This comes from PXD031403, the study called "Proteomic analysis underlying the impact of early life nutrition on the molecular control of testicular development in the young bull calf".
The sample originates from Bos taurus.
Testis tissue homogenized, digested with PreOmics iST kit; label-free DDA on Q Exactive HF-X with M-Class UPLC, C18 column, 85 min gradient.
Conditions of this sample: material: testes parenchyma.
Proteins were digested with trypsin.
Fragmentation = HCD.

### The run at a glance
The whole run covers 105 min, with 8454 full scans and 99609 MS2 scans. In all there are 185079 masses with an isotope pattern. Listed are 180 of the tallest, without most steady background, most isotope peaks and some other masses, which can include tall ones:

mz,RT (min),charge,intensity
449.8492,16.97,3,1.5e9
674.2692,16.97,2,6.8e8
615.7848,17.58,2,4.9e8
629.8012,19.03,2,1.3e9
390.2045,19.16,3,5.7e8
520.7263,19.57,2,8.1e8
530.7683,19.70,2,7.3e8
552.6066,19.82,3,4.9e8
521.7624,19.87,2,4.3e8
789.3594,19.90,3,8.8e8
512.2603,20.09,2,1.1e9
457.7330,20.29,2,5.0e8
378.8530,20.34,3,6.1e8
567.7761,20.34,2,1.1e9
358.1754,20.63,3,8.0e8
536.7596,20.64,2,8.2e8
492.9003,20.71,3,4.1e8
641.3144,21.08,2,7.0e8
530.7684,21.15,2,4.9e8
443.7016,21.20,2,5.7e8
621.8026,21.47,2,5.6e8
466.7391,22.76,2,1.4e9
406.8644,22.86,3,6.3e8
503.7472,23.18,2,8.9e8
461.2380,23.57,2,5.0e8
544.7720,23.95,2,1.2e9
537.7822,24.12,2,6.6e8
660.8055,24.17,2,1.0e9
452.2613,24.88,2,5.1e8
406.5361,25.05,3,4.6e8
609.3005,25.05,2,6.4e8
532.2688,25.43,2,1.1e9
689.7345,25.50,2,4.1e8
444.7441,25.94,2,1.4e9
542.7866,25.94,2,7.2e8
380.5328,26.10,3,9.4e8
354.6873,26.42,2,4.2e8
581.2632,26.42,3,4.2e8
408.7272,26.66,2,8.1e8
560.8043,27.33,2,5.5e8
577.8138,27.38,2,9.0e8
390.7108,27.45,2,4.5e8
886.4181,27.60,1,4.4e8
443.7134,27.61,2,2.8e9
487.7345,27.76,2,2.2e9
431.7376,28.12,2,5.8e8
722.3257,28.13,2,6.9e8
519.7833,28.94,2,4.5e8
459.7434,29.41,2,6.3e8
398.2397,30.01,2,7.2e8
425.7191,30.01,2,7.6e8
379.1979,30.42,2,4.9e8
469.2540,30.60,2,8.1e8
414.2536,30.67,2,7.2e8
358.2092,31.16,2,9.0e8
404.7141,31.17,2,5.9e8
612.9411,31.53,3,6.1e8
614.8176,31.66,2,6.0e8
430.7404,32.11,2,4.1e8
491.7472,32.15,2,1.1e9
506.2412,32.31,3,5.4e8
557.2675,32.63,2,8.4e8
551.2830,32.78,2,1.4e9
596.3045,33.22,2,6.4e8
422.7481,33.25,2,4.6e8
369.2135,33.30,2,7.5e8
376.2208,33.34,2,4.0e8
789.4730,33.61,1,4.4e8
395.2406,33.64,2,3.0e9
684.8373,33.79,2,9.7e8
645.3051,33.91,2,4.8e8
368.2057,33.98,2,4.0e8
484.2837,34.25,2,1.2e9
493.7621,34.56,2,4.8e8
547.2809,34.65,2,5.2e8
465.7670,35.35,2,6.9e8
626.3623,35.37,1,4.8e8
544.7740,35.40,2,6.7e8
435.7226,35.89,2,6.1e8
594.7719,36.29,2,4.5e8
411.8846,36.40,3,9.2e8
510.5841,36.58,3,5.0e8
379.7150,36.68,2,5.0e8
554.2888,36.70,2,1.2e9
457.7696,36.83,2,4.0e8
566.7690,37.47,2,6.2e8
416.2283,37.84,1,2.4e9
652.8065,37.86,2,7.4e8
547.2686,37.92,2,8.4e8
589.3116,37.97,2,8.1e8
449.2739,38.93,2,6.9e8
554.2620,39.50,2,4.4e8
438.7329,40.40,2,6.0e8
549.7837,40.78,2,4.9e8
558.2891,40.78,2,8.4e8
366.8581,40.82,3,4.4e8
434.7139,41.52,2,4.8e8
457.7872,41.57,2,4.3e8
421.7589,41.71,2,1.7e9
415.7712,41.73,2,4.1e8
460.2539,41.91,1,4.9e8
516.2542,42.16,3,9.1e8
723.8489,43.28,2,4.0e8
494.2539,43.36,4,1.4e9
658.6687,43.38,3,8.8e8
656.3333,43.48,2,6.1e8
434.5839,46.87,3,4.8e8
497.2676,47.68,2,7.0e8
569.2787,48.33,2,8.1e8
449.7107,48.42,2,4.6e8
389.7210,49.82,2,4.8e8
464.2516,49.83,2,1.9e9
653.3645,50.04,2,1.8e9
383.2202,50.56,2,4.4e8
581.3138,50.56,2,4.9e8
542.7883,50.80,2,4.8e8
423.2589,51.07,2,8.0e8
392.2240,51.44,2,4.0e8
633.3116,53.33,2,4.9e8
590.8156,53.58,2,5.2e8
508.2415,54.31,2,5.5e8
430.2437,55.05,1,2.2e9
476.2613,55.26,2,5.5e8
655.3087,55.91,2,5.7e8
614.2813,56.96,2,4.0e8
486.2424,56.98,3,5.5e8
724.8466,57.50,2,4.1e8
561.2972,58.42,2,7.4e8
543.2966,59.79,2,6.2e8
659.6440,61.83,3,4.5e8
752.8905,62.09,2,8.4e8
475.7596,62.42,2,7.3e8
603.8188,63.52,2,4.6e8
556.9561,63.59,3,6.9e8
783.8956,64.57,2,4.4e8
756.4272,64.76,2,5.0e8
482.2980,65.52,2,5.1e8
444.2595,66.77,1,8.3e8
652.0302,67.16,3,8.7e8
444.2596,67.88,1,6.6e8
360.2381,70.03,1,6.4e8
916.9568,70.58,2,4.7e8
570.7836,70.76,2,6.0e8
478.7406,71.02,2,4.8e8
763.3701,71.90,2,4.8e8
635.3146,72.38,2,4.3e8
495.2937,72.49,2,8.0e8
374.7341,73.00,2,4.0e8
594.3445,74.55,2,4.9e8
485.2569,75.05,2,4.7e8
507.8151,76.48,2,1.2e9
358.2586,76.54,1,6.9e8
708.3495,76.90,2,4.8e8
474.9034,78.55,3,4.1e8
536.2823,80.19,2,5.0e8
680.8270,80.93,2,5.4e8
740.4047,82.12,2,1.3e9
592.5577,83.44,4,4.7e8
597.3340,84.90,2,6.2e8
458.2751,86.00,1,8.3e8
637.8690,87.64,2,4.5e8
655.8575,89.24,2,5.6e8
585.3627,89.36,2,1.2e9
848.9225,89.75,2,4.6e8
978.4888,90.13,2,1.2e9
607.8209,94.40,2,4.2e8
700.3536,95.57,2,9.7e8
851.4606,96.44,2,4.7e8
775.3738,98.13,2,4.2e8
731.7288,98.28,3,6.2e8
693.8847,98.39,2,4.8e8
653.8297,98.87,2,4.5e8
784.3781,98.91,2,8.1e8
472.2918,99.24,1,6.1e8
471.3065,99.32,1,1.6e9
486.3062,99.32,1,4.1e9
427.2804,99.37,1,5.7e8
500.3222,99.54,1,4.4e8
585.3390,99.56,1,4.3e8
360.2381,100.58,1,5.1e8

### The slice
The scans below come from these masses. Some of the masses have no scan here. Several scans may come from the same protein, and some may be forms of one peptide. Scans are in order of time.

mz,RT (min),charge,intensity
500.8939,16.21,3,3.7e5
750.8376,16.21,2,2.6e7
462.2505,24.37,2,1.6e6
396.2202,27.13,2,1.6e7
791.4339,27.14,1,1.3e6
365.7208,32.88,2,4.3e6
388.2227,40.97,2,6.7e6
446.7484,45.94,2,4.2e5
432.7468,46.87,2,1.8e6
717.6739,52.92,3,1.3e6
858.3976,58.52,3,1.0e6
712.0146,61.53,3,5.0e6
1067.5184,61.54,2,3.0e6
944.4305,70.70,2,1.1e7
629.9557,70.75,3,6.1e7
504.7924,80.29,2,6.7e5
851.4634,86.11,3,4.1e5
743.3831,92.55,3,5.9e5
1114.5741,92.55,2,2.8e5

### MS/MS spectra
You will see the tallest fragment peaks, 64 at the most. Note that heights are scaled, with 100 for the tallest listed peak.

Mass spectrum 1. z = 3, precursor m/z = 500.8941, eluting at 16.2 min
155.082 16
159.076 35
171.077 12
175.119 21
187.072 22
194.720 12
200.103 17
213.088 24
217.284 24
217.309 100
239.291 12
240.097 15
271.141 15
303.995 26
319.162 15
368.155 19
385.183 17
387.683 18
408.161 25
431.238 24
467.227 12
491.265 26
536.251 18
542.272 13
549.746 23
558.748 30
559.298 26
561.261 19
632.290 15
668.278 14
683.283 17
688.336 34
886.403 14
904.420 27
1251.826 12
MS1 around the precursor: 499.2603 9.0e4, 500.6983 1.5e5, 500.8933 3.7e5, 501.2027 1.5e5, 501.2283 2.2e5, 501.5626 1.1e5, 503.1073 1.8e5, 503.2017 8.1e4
Proposed sequence: GAAANPDSEEQQQR
Estimated confidence: 99%
Next best: none found
Marked peaks:
175.119 y1
200.103 b3
271.141 b4
368.155 b5-NH3
385.183 b5
431.238 y3
542.272 y4-NH3
549.746 y9-H2O++
558.748 y9++
559.298 y4
688.336 y5
886.403 y7-H2O
904.420 y7

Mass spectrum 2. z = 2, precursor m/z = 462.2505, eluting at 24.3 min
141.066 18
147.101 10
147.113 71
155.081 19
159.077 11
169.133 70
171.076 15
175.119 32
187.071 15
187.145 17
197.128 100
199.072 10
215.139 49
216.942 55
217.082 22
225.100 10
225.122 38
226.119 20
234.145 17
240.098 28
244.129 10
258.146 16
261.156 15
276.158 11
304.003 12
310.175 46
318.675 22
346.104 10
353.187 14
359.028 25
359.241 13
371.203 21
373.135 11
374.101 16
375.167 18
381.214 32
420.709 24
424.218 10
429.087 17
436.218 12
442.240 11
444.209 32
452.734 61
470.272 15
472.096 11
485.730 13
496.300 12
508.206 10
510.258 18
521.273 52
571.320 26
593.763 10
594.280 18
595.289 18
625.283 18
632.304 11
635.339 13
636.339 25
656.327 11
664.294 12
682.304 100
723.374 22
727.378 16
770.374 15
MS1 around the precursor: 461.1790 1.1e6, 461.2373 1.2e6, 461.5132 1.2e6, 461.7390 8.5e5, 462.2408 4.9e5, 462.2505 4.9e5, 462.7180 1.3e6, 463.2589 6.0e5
Proposed sequence: [Gln->pyro-Glu]-QQLTVHSK
Estimated confidence: 90%
Next best: none found
Marked peaks:
147.113 y1
234.145 y2
240.098 b2
371.203 y3
436.218 b4-H2O
470.272 y4
571.320 y5

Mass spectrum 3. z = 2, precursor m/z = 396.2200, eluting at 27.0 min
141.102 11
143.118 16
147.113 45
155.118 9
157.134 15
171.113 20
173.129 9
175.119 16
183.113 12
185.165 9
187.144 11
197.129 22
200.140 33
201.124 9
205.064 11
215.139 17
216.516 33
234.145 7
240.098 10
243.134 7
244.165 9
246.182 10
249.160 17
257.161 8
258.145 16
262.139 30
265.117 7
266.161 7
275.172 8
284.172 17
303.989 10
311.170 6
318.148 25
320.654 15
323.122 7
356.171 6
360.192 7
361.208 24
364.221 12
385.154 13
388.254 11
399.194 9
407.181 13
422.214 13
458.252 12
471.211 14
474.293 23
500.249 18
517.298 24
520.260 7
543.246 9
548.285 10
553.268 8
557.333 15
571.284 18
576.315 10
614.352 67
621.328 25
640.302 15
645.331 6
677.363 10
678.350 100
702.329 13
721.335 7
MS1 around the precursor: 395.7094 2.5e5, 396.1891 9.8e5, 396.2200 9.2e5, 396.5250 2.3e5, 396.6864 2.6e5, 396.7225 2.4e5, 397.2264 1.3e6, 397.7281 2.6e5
Proposed sequence: LGM[Oxidation]IVDK
Estimated confidence: 99%
Next best: none found
Marked peaks:
143.118 a2
147.113 y1
171.113 b2
262.139 y2
311.170 y5++
318.148 b3
361.208 y3
364.221 precursor-CH4SO++
474.293 y4
557.333 y5-CH4SO
614.352 y6-CH4SO
621.328 y5
645.331 b6
678.350 y6

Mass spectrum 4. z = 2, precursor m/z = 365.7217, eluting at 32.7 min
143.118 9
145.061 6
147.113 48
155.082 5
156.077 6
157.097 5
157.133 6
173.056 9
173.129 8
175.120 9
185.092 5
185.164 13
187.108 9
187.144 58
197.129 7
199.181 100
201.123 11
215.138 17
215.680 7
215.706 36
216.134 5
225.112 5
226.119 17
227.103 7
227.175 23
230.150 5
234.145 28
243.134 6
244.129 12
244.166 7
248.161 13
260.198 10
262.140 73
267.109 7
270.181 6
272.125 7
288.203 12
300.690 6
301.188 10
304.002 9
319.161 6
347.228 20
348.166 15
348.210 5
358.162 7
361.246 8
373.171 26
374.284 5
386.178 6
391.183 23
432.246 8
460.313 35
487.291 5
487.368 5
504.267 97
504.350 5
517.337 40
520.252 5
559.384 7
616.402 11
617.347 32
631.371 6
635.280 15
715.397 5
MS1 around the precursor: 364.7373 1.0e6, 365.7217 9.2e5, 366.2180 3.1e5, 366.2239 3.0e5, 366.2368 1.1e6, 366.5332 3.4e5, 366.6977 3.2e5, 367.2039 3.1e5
Proposed sequence: unidentified

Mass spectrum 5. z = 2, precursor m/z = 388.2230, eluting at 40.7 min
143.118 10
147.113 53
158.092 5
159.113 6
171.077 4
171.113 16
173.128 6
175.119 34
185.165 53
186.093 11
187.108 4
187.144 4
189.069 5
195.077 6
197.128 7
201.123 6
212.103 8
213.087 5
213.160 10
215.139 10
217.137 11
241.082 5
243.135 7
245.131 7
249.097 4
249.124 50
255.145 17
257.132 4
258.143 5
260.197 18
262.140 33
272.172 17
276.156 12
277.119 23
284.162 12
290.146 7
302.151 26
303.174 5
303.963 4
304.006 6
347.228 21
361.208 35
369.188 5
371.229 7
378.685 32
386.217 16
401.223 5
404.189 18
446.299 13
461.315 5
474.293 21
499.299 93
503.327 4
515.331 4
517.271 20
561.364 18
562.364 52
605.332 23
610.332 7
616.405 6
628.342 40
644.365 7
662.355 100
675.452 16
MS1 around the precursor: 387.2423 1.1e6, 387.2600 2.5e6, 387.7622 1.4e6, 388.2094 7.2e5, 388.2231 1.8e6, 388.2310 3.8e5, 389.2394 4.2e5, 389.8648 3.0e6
Relative to scan 3, the neutral mass is about 15.99 Da lighter. Recurring here: that scan's b2, y1, y2, y3 and y4. Moved by the same mass, divided by the ion's charge: scan 3's b3 to 302.151, y5 to 605.332, y5++ to 303.174, y6 to 662.355.
Proposed sequence: LGMIVDK
Estimated confidence: 99%
Next best: none found
Marked peaks:
143.118 a2
147.113 y1
171.113 b2
262.140 y2
302.151 b3
303.174 y5++
361.208 y3
401.223 GMIV internal
474.293 y4
605.332 y5
662.355 y6

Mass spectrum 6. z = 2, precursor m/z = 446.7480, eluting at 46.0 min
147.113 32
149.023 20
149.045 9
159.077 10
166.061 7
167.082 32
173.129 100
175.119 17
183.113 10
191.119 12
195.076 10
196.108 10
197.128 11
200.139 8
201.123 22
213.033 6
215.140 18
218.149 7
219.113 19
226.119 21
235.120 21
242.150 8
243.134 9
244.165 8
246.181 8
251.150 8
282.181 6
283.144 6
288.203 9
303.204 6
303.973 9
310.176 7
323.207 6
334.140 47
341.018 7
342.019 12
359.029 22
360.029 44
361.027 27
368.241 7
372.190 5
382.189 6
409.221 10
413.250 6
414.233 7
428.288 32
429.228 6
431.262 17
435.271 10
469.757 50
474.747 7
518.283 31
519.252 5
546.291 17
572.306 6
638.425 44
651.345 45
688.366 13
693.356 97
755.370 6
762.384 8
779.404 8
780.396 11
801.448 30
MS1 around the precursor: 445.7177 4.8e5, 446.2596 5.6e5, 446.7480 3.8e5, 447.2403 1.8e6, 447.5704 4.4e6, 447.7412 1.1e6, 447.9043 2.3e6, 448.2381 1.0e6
Proposed sequence: LQEIFSR
Estimated confidence: 35%
Next best: IQELFSR 35%; LQELFSR 15%
Marked peaks, taking the likeliest candidate:
175.119 y1
242.150 b2
409.221 y3
651.345 y5
762.384 y6-NH3
779.404 y6

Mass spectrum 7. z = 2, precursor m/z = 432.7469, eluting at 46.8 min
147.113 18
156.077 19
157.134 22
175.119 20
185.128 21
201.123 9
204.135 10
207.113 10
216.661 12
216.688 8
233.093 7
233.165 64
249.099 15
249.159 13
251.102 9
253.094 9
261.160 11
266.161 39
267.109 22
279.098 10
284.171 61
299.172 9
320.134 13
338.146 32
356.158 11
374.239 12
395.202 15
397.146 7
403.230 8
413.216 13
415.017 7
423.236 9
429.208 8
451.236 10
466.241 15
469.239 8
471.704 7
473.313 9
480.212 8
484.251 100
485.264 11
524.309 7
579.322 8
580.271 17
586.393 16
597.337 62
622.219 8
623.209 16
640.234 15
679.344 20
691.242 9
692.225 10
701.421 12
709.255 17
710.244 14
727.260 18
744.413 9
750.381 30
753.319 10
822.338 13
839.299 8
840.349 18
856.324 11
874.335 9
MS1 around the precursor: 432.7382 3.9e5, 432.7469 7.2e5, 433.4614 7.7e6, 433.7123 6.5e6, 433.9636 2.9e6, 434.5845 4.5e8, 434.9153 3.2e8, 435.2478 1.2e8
Proposed sequence: YDLVAVGK
Estimated confidence: 90%
Next best: none found
Marked peaks:
147.113 y1
204.135 y2
251.102 a2
279.098 b2
374.239 y4
473.313 y5
586.393 y6
701.421 y7

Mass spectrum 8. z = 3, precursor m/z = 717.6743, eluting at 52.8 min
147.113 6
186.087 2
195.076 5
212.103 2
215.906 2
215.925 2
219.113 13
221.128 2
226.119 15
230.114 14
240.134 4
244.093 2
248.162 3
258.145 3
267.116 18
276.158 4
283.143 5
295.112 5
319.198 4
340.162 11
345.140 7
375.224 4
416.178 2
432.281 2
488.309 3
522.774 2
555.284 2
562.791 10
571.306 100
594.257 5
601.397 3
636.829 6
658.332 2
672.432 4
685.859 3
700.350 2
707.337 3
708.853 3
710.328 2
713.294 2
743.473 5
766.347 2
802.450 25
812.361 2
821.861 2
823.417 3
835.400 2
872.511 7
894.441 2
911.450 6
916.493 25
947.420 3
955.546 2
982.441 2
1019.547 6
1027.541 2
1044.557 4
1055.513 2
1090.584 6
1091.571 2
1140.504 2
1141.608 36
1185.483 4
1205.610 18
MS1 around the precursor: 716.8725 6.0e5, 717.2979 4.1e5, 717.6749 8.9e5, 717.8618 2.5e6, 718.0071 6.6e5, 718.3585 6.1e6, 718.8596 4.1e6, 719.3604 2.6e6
Proposed sequence: ASVPTIQDQASAM[Oxidation]QLSQ[Deamidated]C[Carbamidomethyl]AK
Estimated confidence: 80%
Next best: anything else 20%
Marked peaks:
147.113 y1
240.134 b3-H2O
258.145 b3
594.257 y5
707.337 y6
835.400 y7
982.441 y8
1140.504 y10

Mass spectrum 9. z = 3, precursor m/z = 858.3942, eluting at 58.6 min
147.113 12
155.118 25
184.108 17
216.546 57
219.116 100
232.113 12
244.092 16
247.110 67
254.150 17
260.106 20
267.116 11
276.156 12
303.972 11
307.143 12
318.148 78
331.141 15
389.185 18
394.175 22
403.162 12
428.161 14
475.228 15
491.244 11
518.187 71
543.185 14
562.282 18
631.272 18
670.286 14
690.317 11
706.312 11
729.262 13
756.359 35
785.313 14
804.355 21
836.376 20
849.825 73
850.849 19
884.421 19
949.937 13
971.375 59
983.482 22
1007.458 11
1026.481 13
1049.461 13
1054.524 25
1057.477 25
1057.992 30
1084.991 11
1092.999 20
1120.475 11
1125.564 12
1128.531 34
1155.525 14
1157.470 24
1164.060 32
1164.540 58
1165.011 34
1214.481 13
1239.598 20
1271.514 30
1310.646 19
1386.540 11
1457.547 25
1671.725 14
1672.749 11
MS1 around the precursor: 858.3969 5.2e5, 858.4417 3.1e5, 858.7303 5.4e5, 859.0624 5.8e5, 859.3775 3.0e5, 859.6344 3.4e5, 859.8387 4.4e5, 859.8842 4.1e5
Proposed sequence: M[Oxidation]VAAATNN[Deamidated]LC[Carbamidomethyl]EAANAAVQGHASQEK
Estimated confidence: 30%
Next best: M[Oxidation]VAAATNNLC[Carbamidomethyl]EAAN[Deamidated]AAVQGHASQEK 5%; anything else 65%
Marked peaks, taking the likeliest candidate:
147.113 y1
219.116 a2
247.110 b2
254.150 b3-CH4SO
276.156 y2
318.148 b3
389.185 b4
403.162 LC[Carbamidomethyl]E internal
491.244 y4
518.187 N[Deamidated]LC[Carbamidomethyl]E internal
562.282 y5
756.359 y7
884.421 y8
949.937 y18++
983.482 y9
1054.524 y10
1057.477 y20++
1092.999 y21++
1125.564 y11
1128.531 y22++
1155.525 y23-NH3++
1239.598 y12
1310.646 y13
1671.725 b17-H2O
1672.749 b17-NH3

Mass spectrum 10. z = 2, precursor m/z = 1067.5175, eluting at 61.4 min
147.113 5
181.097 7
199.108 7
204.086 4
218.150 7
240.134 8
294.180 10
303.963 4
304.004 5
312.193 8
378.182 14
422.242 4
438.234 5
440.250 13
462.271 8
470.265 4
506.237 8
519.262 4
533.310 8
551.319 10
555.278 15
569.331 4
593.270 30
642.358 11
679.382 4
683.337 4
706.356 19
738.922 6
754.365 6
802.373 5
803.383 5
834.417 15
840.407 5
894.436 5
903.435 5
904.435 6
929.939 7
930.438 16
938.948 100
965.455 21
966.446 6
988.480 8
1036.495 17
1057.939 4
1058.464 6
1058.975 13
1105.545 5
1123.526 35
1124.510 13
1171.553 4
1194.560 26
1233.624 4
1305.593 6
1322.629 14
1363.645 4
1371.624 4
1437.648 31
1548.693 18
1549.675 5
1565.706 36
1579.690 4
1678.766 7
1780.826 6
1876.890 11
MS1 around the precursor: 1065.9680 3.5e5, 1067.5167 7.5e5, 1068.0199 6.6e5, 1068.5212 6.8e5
Proposed sequence: ASVPTIQDQASAMQLSQC[Carbamidomethyl]AK
Estimated confidence: 99%
Next best: none found
Marked peaks:
147.113 y1
181.097 PT-H2O internal
199.108 PT internal
218.150 y2
240.134 b3-H2O
294.180 PTI-H2O internal
312.193 PTI internal
378.182 y3
438.234 b5-H2O
440.250 PTIQ internal
506.237 y4
551.319 b6-H2O
555.278 PTIQD internal
569.331 b6
593.270 y5
679.382 b7-H2O
683.337 PTIQDQ internal
706.356 y6
834.417 y7
929.939 y17-H2O++
930.438 y17-NH3++
938.948 y17++
965.455 y8
988.480 y18++
1036.495 y9
1123.526 y10
1194.560 y11
1305.593 y12-NH3
1322.629 y12
1437.648 y13
1548.693 y14-NH3
1565.706 y14
1876.890 y17

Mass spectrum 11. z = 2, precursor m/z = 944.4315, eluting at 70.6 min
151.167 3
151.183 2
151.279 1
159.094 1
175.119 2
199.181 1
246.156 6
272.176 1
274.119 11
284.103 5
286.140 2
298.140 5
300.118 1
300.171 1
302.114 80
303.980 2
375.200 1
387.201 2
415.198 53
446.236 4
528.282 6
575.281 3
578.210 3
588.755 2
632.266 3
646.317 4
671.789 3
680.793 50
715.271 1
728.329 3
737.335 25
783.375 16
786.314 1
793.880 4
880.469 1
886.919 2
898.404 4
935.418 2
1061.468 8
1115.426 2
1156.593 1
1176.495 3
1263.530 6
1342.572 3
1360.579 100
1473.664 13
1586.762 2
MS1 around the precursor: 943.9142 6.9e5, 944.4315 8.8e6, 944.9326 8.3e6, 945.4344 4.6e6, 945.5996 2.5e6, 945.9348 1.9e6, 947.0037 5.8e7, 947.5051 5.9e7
Proposed sequence: DWILPSDYDHAEAEAR
Estimated confidence: 99%
Next best: none found
Marked peaks:
159.094 imm W
175.119 y1
246.156 y2
272.176 WI-CO internal
274.119 a2
284.103 b2-H2O
300.118 PSD internal
300.171 WI internal
302.114 b2
375.200 y3
387.201 a3
415.198 b3
446.236 y4
528.282 b4
575.281 y5
578.210 PSDYD internal
588.755 y10++
632.266 y11++
646.317 y6
671.789 y12-H2O++
680.793 y12++
715.271 PSDYDH internal
728.329 y13-H2O++
737.335 y13++
783.375 y7
793.880 y14++
886.919 y15++
898.404 y8
935.418 precursor-H2O++
1061.468 y9
1176.495 y10
1263.530 y11
1342.572 y12-H2O
1360.579 y12
1473.664 y13
1586.762 y14

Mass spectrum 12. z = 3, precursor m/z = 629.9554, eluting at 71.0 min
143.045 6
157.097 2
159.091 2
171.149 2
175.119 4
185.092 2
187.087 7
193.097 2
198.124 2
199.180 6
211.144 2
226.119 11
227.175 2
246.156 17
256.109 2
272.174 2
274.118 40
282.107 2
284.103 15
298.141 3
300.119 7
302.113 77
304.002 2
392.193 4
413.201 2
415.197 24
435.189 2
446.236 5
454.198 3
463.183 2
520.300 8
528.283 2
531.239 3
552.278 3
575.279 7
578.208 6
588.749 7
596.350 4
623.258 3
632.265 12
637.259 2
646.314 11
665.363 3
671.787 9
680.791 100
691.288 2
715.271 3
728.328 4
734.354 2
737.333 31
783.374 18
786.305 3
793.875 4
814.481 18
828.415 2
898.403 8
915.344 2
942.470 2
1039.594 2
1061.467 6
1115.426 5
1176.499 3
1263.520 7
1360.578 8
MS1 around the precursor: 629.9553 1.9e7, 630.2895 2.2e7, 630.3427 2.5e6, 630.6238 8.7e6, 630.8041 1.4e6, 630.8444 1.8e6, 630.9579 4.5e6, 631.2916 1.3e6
Same neutral mass as scan 11, in a different charge state and at about the same time. Shared peaks include scan 11's y10, y10++, y11, y11++, y12, y12++, y13++ and y14++.
Proposed sequence: DWILPSDYDHAEAEAR
Estimated confidence: 99%
Next best: none found
Marked peaks:
157.097 PS-CO internal
159.091 imm W
175.119 y1
185.092 PS internal
199.180 IL-CO internal
211.144 LP internal
227.175 IL internal
246.156 y2
274.118 a2
282.107 PSD-H2O internal
284.103 b2-H2O
300.119 PSD internal
302.113 b2
392.193 y7++
413.201 LPSD internal
415.197 b3
446.236 y4
463.183 PSDY internal
528.283 b4
531.239 y9++
575.279 y5
578.208 PSDYD internal
588.749 y10++
623.258 y11-H2O++
632.265 y11++
646.314 y6
671.787 y12-H2O++
680.791 y12++
715.271 PSDYDH internal
728.328 y13-H2O++
737.333 y13++
783.374 y7
793.875 y14++
898.403 y8
1061.467 y9
1176.499 y10
1263.520 y11
1360.578 y12

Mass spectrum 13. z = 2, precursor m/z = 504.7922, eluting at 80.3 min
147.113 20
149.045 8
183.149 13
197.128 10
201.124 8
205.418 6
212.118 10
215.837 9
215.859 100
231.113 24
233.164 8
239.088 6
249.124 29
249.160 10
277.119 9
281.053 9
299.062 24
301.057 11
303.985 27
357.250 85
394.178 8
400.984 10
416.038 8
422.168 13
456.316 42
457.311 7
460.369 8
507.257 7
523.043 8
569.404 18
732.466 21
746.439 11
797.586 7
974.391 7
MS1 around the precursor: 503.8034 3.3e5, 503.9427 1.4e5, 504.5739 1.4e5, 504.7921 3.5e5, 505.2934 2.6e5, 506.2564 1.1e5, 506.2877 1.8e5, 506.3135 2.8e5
Proposed sequence: EFYIVPIK
Estimated confidence: 99%
Next best: none found
Marked peaks:
147.113 y1
249.124 a2
277.119 b2
357.250 y3
422.168 b3-H2O
456.316 y4
569.404 y5
732.466 y6

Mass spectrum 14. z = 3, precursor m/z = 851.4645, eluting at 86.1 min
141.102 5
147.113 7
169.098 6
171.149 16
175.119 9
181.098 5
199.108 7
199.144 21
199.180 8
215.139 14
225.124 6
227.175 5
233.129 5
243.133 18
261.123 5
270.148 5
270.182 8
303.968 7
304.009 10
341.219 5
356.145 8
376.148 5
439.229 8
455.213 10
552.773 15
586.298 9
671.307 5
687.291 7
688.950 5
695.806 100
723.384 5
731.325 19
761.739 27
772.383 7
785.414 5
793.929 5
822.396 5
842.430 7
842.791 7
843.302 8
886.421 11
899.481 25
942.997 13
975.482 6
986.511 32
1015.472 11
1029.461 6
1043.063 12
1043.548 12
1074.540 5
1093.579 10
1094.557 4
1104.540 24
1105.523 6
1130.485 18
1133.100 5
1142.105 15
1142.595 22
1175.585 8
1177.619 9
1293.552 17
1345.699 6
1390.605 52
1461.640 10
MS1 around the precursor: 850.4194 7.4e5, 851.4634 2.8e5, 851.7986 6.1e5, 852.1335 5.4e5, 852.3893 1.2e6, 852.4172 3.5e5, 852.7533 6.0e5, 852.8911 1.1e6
Proposed sequence: VVAPTISSPVC[Carbamidomethyl]QEQ[Deamidated]LVEAGRLVAK
Estimated confidence: 45%
Next best: VVAPTISSPVC[Carbamidomethyl]Q[Deamidated]EQLVEAGRLVAK 35%; anything else 20%
Marked peaks, taking the likeliest candidate:
147.113 y1
171.149 a2
199.144 b2
270.182 b3
761.739 y21+++
785.414 y22+++
899.481 y16++
942.997 y17++
986.511 y18++
1043.063 y19++
1093.579 y20++
1133.100 y21-H2O++
1142.105 y21++
1177.619 y22++

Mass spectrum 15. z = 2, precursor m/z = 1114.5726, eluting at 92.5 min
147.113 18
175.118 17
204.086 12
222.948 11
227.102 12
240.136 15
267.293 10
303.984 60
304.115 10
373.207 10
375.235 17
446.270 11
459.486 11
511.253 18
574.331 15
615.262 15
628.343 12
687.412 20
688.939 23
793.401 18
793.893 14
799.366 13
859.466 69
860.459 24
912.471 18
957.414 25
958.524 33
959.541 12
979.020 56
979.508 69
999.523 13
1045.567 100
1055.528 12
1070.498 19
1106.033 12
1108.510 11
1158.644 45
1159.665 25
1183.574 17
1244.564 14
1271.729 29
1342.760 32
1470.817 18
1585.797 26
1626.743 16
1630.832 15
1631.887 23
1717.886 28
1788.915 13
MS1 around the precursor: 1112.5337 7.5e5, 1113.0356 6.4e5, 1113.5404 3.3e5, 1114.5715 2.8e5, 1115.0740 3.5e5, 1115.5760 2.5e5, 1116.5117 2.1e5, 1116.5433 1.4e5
Proposed sequence: AAEPAASC[Carbamidomethyl]QALLSVGDLQASLR
Estimated confidence: 99%
Next best: none found
Marked peaks:
175.118 y1
227.102 EP internal
375.235 y3
446.270 y4
511.253 b6
574.331 y5
687.412 y6
859.466 y8
957.414 b10
958.524 y9
979.020 y19++
1045.567 y10
1070.498 b11
1158.644 y11
1183.574 b12
1271.729 y12
1342.760 y13
1470.817 y14
1630.832 y15
1717.886 y16
1788.915 y17

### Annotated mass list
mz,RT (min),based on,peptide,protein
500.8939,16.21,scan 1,GAAANPDSEEQQQR,TLN1
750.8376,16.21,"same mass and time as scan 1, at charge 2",GAAANPDSEEQQQR,TLN1
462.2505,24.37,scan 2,[Gln->pyro-Glu]-QQLTVHSK,TLN1
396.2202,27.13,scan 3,LGM[Oxidation]IVDK,CALU
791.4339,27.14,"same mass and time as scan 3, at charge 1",LGM[Oxidation]IVDK,CALU
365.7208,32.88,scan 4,unassigned,-
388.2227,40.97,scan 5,LGMIVDK,CALU
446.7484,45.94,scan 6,LQEIFSR (I or L uncertain),a variant or close relative of TUBB5
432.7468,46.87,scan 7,YDLVAVGK,GPAA1
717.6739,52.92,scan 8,ASVPTIQDQASAM[Oxidation]QLSQ[Deamidated]C[Carbamidomethyl]AK (uncertain),"TLN1, if the peptide is right"
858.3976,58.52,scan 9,M[Oxidation]VAAATNN[Deamidated]LC[Carbamidomethyl]EAANAAVQGHASQEK (only a guess),"TLN1, if the peptide is right"
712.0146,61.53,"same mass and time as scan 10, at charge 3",ASVPTIQDQASAMQLSQC[Carbamidomethyl]AK,TLN1
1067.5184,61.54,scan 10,ASVPTIQDQASAMQLSQC[Carbamidomethyl]AK,TLN1
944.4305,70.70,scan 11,DWILPSDYDHAEAEAR,CALU
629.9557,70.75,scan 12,DWILPSDYDHAEAEAR,CALU
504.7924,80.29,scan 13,EFYIVPIK,SYNPO2
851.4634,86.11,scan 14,VVAPTISSPVC[Carbamidomethyl]QEQ[Deamidated]LVEAGRLVAK (only a guess),"TLN1, if the peptide is right"
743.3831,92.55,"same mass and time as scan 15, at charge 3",AAEPAASC[Carbamidomethyl]QALLSVGDLQASLR,PPP6R1
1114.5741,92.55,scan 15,AAEPAASC[Carbamidomethyl]QALLSVGDLQASLR,PPP6R1

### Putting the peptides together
- Scans 1, 2 and 10: 3 peptides of Talin 1 (TLN1, A0AAA9RW41). These scans cover residues 893-906, 1023-1042 and 2284-2291 of its 2558 residues. Scans 8, 9 and 14 may belong here too.
- Scans 3, 5, 11 and 12: 2 peptides of Calumenin (CALU, Q3T0K1). These scans cover residues 73-79 and 256-271 of its 315 residues.